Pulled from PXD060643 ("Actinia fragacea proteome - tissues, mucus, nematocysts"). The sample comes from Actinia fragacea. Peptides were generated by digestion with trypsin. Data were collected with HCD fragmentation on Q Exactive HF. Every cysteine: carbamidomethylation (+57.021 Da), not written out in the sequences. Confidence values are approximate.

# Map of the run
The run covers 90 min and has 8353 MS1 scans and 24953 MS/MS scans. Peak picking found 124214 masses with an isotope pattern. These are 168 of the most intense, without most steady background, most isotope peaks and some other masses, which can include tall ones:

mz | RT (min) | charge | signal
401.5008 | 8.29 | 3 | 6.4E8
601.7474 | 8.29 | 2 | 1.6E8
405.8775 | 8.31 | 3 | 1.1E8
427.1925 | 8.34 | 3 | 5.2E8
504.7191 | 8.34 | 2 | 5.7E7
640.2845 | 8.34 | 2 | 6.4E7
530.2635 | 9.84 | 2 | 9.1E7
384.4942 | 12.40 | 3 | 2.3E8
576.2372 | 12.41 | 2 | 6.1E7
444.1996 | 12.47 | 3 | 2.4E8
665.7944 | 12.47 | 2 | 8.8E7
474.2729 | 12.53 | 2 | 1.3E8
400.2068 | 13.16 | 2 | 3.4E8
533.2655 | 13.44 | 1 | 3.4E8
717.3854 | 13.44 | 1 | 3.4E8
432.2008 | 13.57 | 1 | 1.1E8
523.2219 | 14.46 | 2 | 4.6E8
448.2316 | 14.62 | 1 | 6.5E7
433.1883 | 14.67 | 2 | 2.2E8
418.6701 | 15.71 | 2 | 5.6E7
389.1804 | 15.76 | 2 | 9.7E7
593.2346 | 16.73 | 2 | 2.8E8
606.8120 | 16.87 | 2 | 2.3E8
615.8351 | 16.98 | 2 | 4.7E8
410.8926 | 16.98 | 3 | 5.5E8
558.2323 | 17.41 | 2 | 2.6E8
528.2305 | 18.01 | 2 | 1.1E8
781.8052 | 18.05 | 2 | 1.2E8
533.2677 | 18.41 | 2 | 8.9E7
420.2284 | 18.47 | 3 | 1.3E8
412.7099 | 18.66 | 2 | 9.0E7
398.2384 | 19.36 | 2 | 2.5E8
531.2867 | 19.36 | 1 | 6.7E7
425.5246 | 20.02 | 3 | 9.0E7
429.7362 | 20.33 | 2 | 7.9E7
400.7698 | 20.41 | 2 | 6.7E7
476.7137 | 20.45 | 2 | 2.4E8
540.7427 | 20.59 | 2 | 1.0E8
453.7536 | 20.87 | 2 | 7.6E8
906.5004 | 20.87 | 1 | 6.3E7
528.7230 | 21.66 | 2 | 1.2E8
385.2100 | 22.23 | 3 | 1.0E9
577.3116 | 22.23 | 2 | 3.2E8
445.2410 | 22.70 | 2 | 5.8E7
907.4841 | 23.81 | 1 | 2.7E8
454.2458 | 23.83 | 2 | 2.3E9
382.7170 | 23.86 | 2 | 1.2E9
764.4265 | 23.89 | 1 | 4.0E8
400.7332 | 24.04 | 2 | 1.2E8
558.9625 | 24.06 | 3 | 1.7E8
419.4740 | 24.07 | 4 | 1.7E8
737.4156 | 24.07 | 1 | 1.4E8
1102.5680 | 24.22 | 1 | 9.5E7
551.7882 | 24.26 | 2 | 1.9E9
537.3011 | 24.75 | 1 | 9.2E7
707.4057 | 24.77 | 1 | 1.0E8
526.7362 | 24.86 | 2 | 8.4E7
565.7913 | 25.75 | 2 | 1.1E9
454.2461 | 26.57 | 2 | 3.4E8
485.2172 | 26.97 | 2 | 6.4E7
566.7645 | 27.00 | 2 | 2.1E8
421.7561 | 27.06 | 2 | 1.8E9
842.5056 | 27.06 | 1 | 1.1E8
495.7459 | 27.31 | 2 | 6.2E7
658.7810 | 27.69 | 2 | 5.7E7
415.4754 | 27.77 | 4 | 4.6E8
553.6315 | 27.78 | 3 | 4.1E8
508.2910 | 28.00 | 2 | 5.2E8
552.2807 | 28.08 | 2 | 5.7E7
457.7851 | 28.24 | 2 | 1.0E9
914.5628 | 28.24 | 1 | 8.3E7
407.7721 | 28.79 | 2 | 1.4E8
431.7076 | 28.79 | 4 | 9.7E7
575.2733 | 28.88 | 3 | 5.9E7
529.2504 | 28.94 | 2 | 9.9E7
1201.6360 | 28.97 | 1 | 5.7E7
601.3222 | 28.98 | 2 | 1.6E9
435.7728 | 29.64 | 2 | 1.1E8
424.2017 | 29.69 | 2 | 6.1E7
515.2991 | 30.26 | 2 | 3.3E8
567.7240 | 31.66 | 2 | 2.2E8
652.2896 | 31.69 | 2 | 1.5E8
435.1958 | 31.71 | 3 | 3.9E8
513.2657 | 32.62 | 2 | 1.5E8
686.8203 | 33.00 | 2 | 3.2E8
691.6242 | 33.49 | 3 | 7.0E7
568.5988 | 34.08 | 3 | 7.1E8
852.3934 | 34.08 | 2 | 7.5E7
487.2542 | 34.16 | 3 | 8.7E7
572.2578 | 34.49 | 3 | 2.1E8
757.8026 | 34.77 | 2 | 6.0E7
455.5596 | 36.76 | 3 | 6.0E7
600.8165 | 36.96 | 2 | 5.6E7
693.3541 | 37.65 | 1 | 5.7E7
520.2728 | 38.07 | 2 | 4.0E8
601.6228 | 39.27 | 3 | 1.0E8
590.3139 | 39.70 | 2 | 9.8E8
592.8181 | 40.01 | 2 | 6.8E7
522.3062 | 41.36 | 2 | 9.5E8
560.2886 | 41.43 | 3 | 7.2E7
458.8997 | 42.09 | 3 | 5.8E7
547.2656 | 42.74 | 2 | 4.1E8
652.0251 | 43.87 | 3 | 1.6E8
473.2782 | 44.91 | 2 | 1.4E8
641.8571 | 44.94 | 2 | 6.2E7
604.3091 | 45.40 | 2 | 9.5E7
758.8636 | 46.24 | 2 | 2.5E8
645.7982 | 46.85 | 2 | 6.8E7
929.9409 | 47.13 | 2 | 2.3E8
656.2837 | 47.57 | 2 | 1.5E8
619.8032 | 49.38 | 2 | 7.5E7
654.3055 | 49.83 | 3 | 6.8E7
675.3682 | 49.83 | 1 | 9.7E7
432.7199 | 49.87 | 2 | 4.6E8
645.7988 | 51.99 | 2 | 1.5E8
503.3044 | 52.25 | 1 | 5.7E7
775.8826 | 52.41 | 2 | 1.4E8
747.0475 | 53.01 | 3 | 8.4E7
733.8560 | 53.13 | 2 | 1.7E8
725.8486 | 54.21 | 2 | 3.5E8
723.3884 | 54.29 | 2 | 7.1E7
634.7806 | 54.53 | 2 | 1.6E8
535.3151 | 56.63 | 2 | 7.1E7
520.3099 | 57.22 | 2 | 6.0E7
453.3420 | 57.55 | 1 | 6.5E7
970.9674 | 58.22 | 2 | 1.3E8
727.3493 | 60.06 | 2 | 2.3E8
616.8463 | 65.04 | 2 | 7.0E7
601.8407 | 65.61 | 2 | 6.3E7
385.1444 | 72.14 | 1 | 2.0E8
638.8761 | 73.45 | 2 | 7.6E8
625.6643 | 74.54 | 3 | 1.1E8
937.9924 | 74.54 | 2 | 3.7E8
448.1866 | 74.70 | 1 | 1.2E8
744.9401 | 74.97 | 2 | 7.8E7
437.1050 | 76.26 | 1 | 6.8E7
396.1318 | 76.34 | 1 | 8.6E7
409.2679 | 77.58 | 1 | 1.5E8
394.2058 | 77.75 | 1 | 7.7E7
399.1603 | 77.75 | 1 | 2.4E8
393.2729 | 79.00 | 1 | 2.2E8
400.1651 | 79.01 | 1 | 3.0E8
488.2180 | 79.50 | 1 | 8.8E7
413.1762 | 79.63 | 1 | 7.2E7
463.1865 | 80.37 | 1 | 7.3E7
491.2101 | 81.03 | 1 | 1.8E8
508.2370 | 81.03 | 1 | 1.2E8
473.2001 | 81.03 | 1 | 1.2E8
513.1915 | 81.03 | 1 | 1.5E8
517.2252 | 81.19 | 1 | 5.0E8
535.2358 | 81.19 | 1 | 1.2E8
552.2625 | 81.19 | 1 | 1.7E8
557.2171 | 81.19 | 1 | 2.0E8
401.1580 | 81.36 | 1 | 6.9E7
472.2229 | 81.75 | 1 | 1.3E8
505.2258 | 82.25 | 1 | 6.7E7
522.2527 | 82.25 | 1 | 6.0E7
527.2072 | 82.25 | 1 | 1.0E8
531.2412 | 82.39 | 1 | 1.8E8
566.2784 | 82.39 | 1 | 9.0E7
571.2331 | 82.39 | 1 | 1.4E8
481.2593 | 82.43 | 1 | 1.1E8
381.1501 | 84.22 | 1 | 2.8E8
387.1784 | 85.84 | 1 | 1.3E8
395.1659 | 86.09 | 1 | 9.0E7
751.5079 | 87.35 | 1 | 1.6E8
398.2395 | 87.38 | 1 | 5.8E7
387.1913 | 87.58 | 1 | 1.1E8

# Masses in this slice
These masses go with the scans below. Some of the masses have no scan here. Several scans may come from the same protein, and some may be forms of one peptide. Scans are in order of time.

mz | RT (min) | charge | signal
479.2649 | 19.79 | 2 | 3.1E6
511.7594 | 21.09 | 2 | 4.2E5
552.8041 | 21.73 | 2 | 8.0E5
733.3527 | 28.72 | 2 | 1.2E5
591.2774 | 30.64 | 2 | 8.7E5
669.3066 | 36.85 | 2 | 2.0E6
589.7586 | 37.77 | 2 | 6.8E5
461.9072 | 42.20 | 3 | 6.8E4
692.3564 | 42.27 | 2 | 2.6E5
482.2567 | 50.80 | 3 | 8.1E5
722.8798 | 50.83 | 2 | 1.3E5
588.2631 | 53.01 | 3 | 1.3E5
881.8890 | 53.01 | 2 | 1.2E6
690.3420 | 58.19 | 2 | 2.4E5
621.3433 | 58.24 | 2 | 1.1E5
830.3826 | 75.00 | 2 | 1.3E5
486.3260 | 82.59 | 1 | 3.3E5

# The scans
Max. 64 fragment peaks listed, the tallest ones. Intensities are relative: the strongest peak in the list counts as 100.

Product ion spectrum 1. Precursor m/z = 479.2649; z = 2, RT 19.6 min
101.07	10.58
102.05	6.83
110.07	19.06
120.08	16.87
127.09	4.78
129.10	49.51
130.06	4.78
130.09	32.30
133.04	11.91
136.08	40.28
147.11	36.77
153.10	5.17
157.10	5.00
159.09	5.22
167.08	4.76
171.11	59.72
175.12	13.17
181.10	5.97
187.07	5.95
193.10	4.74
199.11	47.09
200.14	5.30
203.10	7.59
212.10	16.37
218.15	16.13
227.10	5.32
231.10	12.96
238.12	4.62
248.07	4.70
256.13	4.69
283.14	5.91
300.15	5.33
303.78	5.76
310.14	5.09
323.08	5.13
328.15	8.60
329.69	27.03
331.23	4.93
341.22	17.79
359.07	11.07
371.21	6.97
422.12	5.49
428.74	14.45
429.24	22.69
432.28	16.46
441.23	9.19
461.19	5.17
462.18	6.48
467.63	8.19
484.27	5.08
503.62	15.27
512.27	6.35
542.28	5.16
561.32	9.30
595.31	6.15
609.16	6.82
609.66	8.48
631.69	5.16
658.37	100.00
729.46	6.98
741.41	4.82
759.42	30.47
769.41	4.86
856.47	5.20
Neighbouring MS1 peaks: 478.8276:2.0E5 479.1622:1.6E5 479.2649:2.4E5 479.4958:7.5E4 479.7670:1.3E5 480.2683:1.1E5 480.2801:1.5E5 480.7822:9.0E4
Top candidate: TPTPETLAK
Match probability: 99%
Protein: Adenylyl cyclase-associated protein (LOC116292297, A0A6P8HGA7, Actinia tenebrosa)
Fragment ions: 102.05 = immonium E | 129.10 = y1-H2O | 130.09 = y1-NH3 | 147.11 = y1 | 171.11 = a2 | 181.10 = b2-H2O | 199.11 = b2 | 200.14 = y2-H2O | 203.10 = int. ET-CO | 218.15 = y2 | 227.10 = int. PE | 231.10 = int. ET | 300.15 = b3 | 310.14 = int. TPE-H2O | 328.15 = int. TPE | 329.69 = y6++ | 331.23 = y3 | 371.21 = y7-H2O++ | 428.74 = y8++ | 432.28 = y4 | 441.23 = int. PETL | 512.27 = int. PETLA | 561.32 = y5 | 658.37 = y6 | 741.41 = y7-H2O | 759.42 = y7 | 856.47 = y8

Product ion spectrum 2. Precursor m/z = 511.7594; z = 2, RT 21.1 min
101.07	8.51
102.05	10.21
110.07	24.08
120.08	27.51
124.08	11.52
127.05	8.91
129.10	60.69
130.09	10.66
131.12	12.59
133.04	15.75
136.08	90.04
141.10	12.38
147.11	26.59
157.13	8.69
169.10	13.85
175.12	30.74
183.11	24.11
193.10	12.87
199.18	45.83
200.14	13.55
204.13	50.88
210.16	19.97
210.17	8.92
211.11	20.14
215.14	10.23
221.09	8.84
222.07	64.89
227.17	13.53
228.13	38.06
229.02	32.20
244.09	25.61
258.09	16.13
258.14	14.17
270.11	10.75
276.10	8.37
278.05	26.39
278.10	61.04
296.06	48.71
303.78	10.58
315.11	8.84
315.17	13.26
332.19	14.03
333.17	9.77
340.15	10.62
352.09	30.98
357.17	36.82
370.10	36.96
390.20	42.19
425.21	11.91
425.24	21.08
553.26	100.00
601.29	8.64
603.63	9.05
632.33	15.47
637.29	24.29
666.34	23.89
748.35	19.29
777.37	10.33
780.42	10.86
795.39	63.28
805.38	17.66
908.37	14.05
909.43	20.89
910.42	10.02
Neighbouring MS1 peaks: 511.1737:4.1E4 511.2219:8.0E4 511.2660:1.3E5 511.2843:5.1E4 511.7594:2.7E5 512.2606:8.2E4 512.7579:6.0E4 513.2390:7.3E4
Top candidate: LNEIYGEGK
Match probability: 99%
Protein: Aflatoxin B1 aldehyde reductase member 2-like (LOC116305747, A0A6P8J1B3, Actinia tenebrosa)
Fragment ions: 102.05 = immonium E | 129.10 = y1-H2O | 130.09 = y1-NH3 | 136.08 = immonium Y | 147.11 = y1 | 200.14 = a2 | 204.13 = y2 | 211.11 = b2-NH3 | 228.13 = b2 | 244.09 = int. GEG | 315.17 = y3-H2O | 333.17 = y3 | 340.15 = b3-NH3 | 357.17 = b3 | 390.20 = y4 | 553.26 = y5 | 666.34 = y6 | 777.37 = y7-H2O | 795.39 = y7 | 909.43 = y8

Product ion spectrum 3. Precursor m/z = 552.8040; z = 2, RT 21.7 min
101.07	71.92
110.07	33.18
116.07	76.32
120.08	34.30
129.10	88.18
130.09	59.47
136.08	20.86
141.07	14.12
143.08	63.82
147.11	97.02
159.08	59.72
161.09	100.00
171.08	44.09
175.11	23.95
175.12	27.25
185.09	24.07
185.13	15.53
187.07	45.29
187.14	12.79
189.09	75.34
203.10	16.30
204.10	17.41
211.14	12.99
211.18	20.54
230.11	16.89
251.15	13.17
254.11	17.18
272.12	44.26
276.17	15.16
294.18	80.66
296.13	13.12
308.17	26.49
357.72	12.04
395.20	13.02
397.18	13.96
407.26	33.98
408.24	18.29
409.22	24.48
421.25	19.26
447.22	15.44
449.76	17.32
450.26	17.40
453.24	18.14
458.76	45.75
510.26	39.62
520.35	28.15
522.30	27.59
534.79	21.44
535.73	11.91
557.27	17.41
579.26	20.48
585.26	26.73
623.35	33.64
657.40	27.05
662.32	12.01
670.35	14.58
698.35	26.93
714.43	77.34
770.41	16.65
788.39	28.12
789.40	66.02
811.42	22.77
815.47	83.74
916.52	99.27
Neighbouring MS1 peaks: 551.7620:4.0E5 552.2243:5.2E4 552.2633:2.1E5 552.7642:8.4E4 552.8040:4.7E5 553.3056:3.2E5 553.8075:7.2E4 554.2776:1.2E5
Top candidate: STTTGHLIFK
Match probability: 99%
Protein: Elongation factor 1-alpha (LOC116294151, A0A6P8HMH9, Actinia tenebrosa)
Fragment ions: 110.07 = immonium H | 120.08 = immonium F | 129.10 = y1-H2O | 130.09 = y1-NH3 | 141.07 = int. TG-H2O | 147.11 = y1 | 159.08 = int. TG | 161.09 = a2 | 171.08 = b2-H2O | 175.11 = int. TT-CO | 185.09 = int. TT-H2O | 189.09 = b2 | 203.10 = int. TT | 251.15 = int. HL | 272.12 = b3-H2O | 276.17 = y2-H2O | 294.18 = y2 | 296.13 = int. TGH | 308.17 = int. GHL | 357.72 = y6++ | 397.18 = int. TTGH | 407.26 = y3 | 408.24 = y7++ | 409.22 = int. TGHL | 421.25 = int. GHLI | 449.76 = y8-H2O++ | 450.26 = y8-H2O++ 13C | 458.76 = y8++ | 520.35 = y4 | 557.27 = a6 | 585.26 = b6 | 657.40 = y5 | 670.35 = a7 | 698.35 = b7 | 714.43 = y6 | 811.42 = b8 | 815.47 = y7 | 916.52 = y8

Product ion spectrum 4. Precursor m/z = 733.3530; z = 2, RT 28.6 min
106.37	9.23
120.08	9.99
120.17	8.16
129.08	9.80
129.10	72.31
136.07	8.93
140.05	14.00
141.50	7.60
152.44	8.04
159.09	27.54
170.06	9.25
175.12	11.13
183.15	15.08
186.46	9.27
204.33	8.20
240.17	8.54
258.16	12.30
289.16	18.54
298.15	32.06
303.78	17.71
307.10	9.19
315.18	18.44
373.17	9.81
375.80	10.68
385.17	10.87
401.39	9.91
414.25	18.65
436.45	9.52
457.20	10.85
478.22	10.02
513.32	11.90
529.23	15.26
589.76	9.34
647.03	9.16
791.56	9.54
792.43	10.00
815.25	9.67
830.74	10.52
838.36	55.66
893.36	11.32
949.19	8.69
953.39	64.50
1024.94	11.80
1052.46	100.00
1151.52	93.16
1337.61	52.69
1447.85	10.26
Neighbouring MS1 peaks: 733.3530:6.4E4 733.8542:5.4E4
Top candidate: KWVVDYQEENR
Match probability: 99%
Protein: Adenylyl cyclase-associated protein (LOC116292297, A0A6P8HGA7, Actinia tenebrosa)
Fragment ions: 136.07 = immonium Y | 159.09 = immonium W | 175.12 = y1 | 289.16 = y2 | 298.15 = b2-NH3 | 315.18 = b2 | 414.25 = b3 | 513.32 = b4 | 529.23 = y4-H2O | 838.36 = y6 | 953.39 = y7 | 1052.46 = y8 | 1151.52 = y9 | 1337.61 = y10

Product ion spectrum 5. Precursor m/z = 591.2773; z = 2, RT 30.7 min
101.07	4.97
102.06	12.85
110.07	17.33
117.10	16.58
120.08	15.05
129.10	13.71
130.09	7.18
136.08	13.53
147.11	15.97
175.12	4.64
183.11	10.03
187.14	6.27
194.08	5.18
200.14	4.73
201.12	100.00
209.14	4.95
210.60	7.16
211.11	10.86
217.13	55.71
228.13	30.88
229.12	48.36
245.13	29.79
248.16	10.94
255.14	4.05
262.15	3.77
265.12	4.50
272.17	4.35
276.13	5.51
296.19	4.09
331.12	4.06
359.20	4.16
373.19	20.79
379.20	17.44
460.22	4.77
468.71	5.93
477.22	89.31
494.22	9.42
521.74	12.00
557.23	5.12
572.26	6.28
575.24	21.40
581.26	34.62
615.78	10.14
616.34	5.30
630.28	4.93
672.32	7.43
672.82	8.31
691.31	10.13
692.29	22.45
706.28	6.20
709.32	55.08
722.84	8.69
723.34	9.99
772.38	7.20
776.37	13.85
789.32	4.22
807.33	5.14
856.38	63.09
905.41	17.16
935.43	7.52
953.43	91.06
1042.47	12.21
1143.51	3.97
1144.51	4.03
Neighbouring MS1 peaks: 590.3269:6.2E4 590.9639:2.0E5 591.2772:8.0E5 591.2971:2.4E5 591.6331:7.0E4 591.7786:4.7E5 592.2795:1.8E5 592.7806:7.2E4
Top candidate: VEPFQSDMTK
Match probability: 99%
Protein: Uncharacterized protein LOC116308077 (LOC116308077, A0A6P8J941, Actinia tenebrosa)
Fragment ions: 101.07 = immonium Q | 102.06 = immonium E | 120.08 = immonium F | 129.10 = y1-H2O | 130.09 = y1-NH3 | 147.11 = y1 | 201.12 = a2 | 211.11 = b2-H2O | 217.13 = int. PF-CO | 229.12 = b2 | 245.13 = int. PF | 248.16 = y2 | 276.13 = int. FQ | 331.12 = int. QSD | 373.19 = int. PFQ | 379.20 = y3 | 460.22 = int. PFQS | 468.71 = y8-NH3++ | 477.22 = y8++ | 494.22 = y4 | 575.24 = int. PFQSD | 581.26 = y5 | 691.31 = y6-H2O | 692.29 = y6-NH3 | 706.28 = int. PFQSDM | 709.32 = y6 | 856.38 = y7 | 935.43 = y8-H2O | 953.43 = y8
Probable second peptide in the scan: VQVTLSTHECSGLSPR [z=3] - 175.12 = y1 | 228.13 = b2 | 272.17 = y2 | 359.20 = y3 | 616.34 = y6 | 776.37 = y7 | 905.41 = y8 | 1042.47 = y9 | 1143.51 = y10

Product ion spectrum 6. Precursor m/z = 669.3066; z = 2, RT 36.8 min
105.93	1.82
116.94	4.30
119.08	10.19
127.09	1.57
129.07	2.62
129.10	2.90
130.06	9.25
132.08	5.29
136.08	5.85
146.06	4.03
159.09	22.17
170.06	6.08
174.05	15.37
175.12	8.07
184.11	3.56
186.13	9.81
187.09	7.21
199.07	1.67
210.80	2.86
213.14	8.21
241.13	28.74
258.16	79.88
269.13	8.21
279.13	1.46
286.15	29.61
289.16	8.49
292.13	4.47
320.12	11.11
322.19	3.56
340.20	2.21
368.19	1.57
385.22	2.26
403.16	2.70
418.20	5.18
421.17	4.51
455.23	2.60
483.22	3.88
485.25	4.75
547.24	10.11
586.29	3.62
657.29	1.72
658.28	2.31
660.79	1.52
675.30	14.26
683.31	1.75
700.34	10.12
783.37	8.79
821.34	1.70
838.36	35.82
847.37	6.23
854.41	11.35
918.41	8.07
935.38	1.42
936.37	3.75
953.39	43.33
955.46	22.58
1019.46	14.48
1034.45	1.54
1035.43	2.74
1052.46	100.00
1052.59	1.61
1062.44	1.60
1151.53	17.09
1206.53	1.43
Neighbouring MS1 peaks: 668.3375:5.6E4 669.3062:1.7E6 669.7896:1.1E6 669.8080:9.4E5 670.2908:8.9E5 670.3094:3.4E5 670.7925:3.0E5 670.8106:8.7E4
Relative to scan 4, this peptide measures about 128.09 Da lighter. Recurring here: scan 4's y1, y2, y6, y7, y8 and y9. Shifted by that mass: that scan's b3 to 286.15 (b2 here), b4 to 385.22 (b3 here).
Top candidate: WVVDYQEENR
Match probability: 99%
Protein: Adenylyl cyclase-associated protein (LOC116292297, A0A6P8HGA7, Actinia tenebrosa)
Fragment ions: 136.08 = immonium Y | 159.09 = immonium W | 175.12 = y1 | 258.16 = a2 | 286.15 = b2 | 289.16 = y2 | 292.13 = int. YQ | 385.22 = b3 | 403.16 = int. YQE-H2O | 418.20 = y3 | 421.17 = int. YQE | 547.24 = y4 | 657.29 = y5-H2O | 658.28 = y5-NH3 | 660.79 = prec-NH3++ | 675.30 = y5 | 821.34 = y6-NH3 | 838.36 = y6 | 935.38 = y7-H2O | 936.37 = y7-NH3 | 953.39 = y7 | 1034.45 = y8-H2O | 1035.43 = y8-NH3 | 1052.46 = y8 | 1151.53 = y9

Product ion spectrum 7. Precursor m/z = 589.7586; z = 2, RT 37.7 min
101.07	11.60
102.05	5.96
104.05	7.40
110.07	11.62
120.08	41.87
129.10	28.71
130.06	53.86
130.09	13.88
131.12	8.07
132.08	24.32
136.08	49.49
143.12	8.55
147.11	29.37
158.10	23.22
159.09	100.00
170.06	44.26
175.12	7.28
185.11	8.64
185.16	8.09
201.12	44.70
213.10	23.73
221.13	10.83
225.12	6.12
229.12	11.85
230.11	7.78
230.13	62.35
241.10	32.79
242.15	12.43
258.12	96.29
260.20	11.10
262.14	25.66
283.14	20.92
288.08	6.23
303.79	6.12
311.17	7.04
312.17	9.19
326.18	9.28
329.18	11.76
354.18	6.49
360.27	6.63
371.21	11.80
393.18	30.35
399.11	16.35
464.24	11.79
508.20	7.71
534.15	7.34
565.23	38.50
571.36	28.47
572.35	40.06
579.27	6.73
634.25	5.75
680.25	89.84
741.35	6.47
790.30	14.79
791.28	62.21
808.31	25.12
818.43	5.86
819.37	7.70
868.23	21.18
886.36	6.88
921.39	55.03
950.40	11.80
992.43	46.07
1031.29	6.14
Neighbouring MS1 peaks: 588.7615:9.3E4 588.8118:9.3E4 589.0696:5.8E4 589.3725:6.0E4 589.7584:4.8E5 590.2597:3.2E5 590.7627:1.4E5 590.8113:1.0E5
Top candidate: WALQN[Deamidated]GDMDK
Match probability: 99%
Protein: Myotrophin-like (LOC116286781, A0A6P8GY91, Actinia tenebrosa)
Fragment ions: 101.07 = immonium Q | 104.05 = immonium M | 129.10 = y1-H2O | 130.09 = y1-NH3 | 147.11 = y1 | 159.09 = immonium W | 230.13 = a2 | 242.15 = int. LQ | 258.12 = b2 | 262.14 = y2 | 288.08 = int. N[Deamidated]GD | 371.21 = b3 | 393.18 = y3 | 508.20 = y4 | 565.23 = y5 | 680.25 = y6 | 790.30 = y7-H2O | 791.28 = y7-NH3 | 808.31 = y7 | 921.39 = y8 | 992.43 = y9

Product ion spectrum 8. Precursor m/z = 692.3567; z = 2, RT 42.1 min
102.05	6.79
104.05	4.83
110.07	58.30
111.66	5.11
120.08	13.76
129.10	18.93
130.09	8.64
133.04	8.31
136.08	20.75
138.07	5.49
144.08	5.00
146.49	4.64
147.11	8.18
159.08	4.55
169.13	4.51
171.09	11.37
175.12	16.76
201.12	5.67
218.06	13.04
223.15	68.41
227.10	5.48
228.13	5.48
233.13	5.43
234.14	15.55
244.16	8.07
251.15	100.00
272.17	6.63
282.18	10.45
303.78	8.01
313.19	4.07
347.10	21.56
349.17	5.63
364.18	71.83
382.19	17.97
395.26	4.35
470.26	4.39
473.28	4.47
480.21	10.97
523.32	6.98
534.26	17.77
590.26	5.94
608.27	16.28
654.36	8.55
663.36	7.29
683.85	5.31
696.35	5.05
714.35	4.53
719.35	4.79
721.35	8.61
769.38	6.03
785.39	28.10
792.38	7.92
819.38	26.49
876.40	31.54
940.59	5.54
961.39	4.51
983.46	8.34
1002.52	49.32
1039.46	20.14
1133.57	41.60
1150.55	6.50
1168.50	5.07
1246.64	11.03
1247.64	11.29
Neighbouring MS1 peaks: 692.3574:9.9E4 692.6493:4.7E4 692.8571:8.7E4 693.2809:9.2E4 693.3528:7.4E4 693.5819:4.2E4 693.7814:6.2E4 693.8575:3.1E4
Top candidate: HLMPLAIQMDSK
Match probability: 99%
Protein: Uncharacterized protein LOC116308077 (LOC116308077, A0A6P8J941, Actinia tenebrosa)
Fragment ions: 104.05 = immonium M | 110.07 = immonium H | 129.10 = y1-H2O | 130.09 = y1-NH3 | 147.11 = y1 | 223.15 = a2 | 234.14 = y2 | 251.15 = b2 | 282.18 = int. PLA | 313.19 = int. AIQ | 349.17 = y3 | 364.18 = b3-H2O | 382.19 = b3 | 395.26 = int. PLAI | 480.21 = y4 | 523.32 = int. PLAIQ | 590.26 = y5-H2O | 608.27 = y5 | 654.36 = int. PLAIQM | 663.36 = b6 | 683.85 = prec-NH3++ | 721.35 = y6 | 792.38 = y7 | 1002.52 = y9 | 1133.57 = y10 | 1246.64 = y11 | 1247.64 = y11 13C

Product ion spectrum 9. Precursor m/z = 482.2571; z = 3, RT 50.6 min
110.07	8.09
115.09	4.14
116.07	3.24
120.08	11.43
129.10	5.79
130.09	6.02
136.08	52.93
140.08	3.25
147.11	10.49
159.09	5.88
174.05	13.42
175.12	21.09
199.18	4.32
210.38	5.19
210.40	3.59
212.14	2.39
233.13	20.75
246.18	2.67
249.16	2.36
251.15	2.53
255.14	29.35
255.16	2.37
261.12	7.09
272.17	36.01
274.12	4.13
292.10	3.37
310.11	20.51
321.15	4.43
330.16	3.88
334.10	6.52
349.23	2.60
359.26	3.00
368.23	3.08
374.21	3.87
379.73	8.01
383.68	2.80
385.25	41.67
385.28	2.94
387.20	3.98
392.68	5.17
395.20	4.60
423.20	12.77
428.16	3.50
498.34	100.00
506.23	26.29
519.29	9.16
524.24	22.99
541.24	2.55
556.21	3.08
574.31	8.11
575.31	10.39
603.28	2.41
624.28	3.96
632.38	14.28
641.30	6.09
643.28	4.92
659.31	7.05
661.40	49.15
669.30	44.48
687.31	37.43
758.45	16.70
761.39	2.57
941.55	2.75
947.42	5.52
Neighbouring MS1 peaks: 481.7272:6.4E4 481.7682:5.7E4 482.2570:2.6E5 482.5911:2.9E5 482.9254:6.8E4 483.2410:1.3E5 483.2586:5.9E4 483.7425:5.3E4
Top candidate: DGHLTYPYLLPR
Match probability: 99%
Protein: Uncharacterized protein LOC116308077 (LOC116308077, A0A6P8J941, Actinia tenebrosa)
Fragment ions: 110.07 = immonium H | 136.08 = immonium Y | 175.12 = y1 | 233.13 = int. YP-CO | 251.15 = int. HL | 255.14 = y2-NH3 | 261.12 = int. YP | 272.17 = y2 | 292.10 = b3-H2O | 310.11 = b3 | 368.23 = y3-NH3 | 374.21 = int. PYL | 379.73 = y6++ | 383.68 = b7-H2O++ | 385.25 = y3 | 392.68 = b7++ | 395.20 = a4 | 423.20 = b4 | 498.34 = y4 | 506.23 = b5-H2O | 524.24 = b5 | 659.31 = a6 | 661.40 = y5 | 669.30 = b6-H2O | 687.31 = b6 | 758.45 = y6 | 947.42 = b8

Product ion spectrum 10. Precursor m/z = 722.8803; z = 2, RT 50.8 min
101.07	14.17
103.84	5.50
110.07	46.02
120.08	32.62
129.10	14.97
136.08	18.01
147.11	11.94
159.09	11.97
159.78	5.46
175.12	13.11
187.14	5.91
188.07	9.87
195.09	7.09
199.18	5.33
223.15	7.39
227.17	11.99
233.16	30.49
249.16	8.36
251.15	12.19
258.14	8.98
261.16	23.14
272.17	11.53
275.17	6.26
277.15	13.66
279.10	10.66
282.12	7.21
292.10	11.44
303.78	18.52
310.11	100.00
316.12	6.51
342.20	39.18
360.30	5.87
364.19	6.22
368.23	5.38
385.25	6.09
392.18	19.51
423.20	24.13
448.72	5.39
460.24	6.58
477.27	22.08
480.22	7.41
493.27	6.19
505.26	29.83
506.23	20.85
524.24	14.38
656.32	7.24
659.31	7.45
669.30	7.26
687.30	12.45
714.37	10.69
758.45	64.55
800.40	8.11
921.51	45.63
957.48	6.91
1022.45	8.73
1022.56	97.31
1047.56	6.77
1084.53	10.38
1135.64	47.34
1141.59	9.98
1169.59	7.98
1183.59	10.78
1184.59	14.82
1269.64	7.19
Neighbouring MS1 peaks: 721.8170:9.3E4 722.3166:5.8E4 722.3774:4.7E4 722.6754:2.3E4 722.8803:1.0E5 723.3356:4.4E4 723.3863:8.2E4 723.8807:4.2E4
Same neutral mass as scan 9, at another charge and at about the same time. Shared peaks include scan 9's b3, b4, b5, b6, y1, y2, y3 and y6.
Top candidate: DGHLTYPYLLPR
Match probability: 99%
Protein: Uncharacterized protein LOC116308077 (LOC116308077, A0A6P8J941, Actinia tenebrosa)
Fragment ions: 110.07 = immonium H | 136.08 = immonium Y | 175.12 = y1 | 195.09 = int. GH | 199.18 = int. LL-CO | 223.15 = int. HL-CO | 227.17 = int. LL | 249.16 = int. YL-CO | 251.15 = int. HL | 272.17 = y2 | 277.15 = int. YL | 282.12 = a3 | 292.10 = b3-H2O | 310.11 = b3 | 368.23 = y3-NH3 | 385.25 = y3 | 423.20 = b4 | 506.23 = b5-H2O | 524.24 = b5 | 659.31 = a6 | 669.30 = b6-H2O | 687.30 = b6 | 714.37 = prec-NH3++ | 758.45 = y6 | 921.51 = y7 | 1022.56 = y8 | 1135.64 = y9

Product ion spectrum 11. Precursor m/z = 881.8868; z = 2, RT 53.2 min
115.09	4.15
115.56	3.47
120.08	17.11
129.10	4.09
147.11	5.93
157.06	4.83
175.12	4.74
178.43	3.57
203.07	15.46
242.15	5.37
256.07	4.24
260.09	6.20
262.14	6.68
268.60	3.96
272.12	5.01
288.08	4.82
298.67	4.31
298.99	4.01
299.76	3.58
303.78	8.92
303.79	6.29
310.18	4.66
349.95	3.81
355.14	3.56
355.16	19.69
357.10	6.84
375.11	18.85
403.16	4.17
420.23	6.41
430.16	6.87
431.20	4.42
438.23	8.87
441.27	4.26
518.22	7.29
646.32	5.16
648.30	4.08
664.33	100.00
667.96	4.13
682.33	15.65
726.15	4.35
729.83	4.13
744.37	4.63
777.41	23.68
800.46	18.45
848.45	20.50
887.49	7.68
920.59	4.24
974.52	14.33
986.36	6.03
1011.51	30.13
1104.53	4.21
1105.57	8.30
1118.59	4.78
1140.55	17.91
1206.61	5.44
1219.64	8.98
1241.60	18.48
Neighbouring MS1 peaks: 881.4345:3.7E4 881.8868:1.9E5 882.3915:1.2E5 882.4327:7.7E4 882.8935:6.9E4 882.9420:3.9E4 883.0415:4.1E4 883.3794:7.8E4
Top candidate: SDGDFTEYALPEQYK
Match probability: 99%
Protein: Adenylyl cyclase-associated protein (LOC116292297, A0A6P8HGA7, Actinia tenebrosa)
Fragment ions: 120.08 = immonium F | 129.10 = y1-H2O | 147.11 = y1 | 203.07 = b2 | 260.09 = b3 | 288.08 = int. DGD | 310.18 = y2 | 355.16 = int. PEQ | 357.10 = b4-H2O | 375.11 = b4 | 420.23 = y3-H2O | 438.23 = y3 | 518.22 = int. PEQY | 646.32 = y5-H2O | 664.33 = y5 | 777.41 = y6 | 848.45 = y7 | 986.36 = b9 | 1011.51 = y8 | 1140.55 = y9 | 1241.60 = y10

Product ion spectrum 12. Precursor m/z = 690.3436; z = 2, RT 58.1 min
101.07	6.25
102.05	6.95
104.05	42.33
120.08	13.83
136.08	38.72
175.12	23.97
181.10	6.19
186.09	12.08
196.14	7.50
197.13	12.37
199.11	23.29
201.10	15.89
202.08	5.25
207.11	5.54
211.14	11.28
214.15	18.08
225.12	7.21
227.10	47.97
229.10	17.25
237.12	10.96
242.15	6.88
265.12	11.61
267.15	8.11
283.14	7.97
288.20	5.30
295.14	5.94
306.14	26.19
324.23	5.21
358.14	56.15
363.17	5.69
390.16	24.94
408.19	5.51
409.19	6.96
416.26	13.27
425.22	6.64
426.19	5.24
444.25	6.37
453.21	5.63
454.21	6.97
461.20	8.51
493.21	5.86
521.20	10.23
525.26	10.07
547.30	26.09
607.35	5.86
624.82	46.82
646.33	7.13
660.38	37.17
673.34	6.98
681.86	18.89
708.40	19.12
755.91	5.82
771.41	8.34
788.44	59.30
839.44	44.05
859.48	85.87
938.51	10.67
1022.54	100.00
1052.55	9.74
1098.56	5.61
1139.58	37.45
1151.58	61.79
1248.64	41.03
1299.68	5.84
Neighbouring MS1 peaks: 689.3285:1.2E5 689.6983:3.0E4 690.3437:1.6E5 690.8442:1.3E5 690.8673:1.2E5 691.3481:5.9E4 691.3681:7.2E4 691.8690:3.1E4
Top candidate: MPEYAQLMQIR
Match probability: 99%
Protein: Uncharacterized protein LOC116308077 (LOC116308077, A0A6P8J941, Actinia tenebrosa)
Fragment ions: 101.07 = immonium Q | 102.05 = immonium E | 104.05 = immonium M | 136.08 = immonium Y | 175.12 = y1 | 199.11 = int. PE-CO | 201.10 = a2 | 214.15 = int. QL-CO | 227.10 = int. PE | 229.10 = b2 | 242.15 = int. QL | 288.20 = y2 | 358.14 = b3 | 363.17 = int. YAQ | 390.16 = int. PEY | 416.26 = y3 | 461.20 = int. PEYA | 493.21 = a4 | 521.20 = b4 | 547.30 = y4 | 624.82 = y10++ | 660.38 = y5 | 771.41 = y6-NH3 | 788.44 = y6 | 859.48 = y7 | 1022.54 = y8 | 1151.58 = y9 | 1248.64 = y10

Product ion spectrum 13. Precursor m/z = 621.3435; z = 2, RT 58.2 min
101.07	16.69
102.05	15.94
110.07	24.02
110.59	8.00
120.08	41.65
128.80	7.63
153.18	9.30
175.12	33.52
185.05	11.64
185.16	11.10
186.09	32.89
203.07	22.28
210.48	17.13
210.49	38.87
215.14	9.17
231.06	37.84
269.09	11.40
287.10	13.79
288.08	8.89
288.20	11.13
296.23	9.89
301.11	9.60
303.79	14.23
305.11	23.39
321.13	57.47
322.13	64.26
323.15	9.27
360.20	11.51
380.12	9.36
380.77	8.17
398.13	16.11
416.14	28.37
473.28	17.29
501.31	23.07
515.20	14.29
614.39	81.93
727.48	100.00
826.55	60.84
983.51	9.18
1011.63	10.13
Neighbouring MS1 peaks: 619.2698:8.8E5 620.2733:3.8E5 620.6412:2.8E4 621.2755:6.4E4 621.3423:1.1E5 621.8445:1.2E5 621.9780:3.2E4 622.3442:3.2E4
Top candidate: DDGQVILNVIR
Match probability: 99%
Protein: Uncharacterized protein LOC116308077 (LOC116308077, A0A6P8J941, Actinia tenebrosa)
Fragment ions: 101.07 = immonium Q | 175.12 = y1 | 186.09 = int. GQ | 203.07 = a2 | 231.06 = b2 | 288.08 = b3 | 288.20 = y2 | 301.11 = int. DGQ | 398.13 = b4-H2O | 416.14 = b4 | 501.31 = y4 | 515.20 = b5 | 614.39 = y5 | 727.48 = y6 | 826.55 = y7 | 1011.63 = y9

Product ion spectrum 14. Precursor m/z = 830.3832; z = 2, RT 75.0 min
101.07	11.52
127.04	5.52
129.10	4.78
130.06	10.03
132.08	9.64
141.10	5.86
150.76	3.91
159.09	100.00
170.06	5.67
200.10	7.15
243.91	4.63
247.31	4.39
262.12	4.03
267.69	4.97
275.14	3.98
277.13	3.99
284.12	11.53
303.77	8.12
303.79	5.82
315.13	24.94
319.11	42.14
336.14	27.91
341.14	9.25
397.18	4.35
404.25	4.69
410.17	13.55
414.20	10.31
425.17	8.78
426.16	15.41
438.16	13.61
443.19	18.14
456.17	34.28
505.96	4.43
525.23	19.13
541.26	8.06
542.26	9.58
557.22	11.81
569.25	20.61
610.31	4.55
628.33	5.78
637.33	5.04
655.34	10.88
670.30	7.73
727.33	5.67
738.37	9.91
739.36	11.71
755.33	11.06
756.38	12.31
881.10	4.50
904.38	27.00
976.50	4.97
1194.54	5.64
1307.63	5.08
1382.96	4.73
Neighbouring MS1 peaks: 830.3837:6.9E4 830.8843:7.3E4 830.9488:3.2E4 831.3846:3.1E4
Top candidate: QDAQVLTPADGDLWM
Match probability: 90%
Protein: Uncharacterized protein LOC116308077 (LOC116308077, A0A6P8J941, Actinia tenebrosa)
Fragment ions: 101.07 = a1 | 159.09 = immonium W | 200.10 = int. AQ | 284.12 = int. PAD | 315.13 = b3 | 336.14 = y2 | 341.14 = int. PADG | 414.20 = int. DAQV | 425.17 = b4-H2O | 426.16 = b4-NH3 | 443.19 = b4 | 456.17 = int. PADGD | 525.23 = b5-NH3 | 542.26 = b5 | 569.25 = int. PADGDL | 637.33 = b6-H2O | 655.34 = b6 | 738.37 = b7-H2O | 739.36 = b7-NH3 | 756.38 = b7 | 904.38 = y8

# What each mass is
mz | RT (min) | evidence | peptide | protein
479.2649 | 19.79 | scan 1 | TPTPETLAK | Adenylyl cyclase-associated protein (A0A6P8HGA7)
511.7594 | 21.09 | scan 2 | LNEIYGEGK | Aflatoxin B1 aldehyde reductase member 2-like (A0A6P8J1B3)
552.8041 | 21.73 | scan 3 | STTTGHLIFK | Elongation factor 1-alpha (A0A6P8HMH9)
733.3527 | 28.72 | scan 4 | KWVVDYQEENR | Adenylyl cyclase-associated protein (A0A6P8HGA7)
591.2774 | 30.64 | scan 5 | VEPFQSDMTK | Uncharacterized protein LOC116308077 (A0A6P8J941)
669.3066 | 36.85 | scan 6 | WVVDYQEENR | Adenylyl cyclase-associated protein (A0A6P8HGA7)
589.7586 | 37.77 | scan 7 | WALQN[Deamidated]GDMDK | Myotrophin-like (A0A6P8GY91)
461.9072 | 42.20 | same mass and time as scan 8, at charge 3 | HLMPLAIQMDSK | Uncharacterized protein LOC116308077 (A0A6P8J941)
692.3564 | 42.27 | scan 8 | HLMPLAIQMDSK | Uncharacterized protein LOC116308077 (A0A6P8J941)
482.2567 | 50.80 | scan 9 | DGHLTYPYLLPR | Uncharacterized protein LOC116308077 (A0A6P8J941)
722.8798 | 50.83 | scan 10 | DGHLTYPYLLPR | Uncharacterized protein LOC116308077 (A0A6P8J941)
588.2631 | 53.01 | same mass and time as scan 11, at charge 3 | SDGDFTEYALPEQYK | Adenylyl cyclase-associated protein (A0A6P8HGA7)
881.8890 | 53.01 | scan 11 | SDGDFTEYALPEQYK | Adenylyl cyclase-associated protein (A0A6P8HGA7)
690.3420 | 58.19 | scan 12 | MPEYAQLMQIR | Uncharacterized protein LOC116308077 (A0A6P8J941)
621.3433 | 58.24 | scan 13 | DDGQVILNVIR | Uncharacterized protein LOC116308077 (A0A6P8J941)
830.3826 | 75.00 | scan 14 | QDAQVLTPADGDLWM | Uncharacterized protein LOC116308077 (A0A6P8J941)
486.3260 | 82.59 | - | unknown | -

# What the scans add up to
- Scans 1, 4, 6 and 11: 4 peptides of Adenylyl cyclase-associated protein (LOC116292297, A0A6P8HGA7, Actinia tenebrosa). These scans cover residues 87-95, 316-326 and 431-445 of its 461 residues.
- Scans 5, 8, 9, 10, 12, 13 and 14: 6 peptides of Uncharacterized protein LOC116308077 (LOC116308077, A0A6P8J941, Actinia tenebrosa). These scans cover residues 151-160, 769-779, 921-947, 1071-1081 and 1255-1266 of its 1274 residues.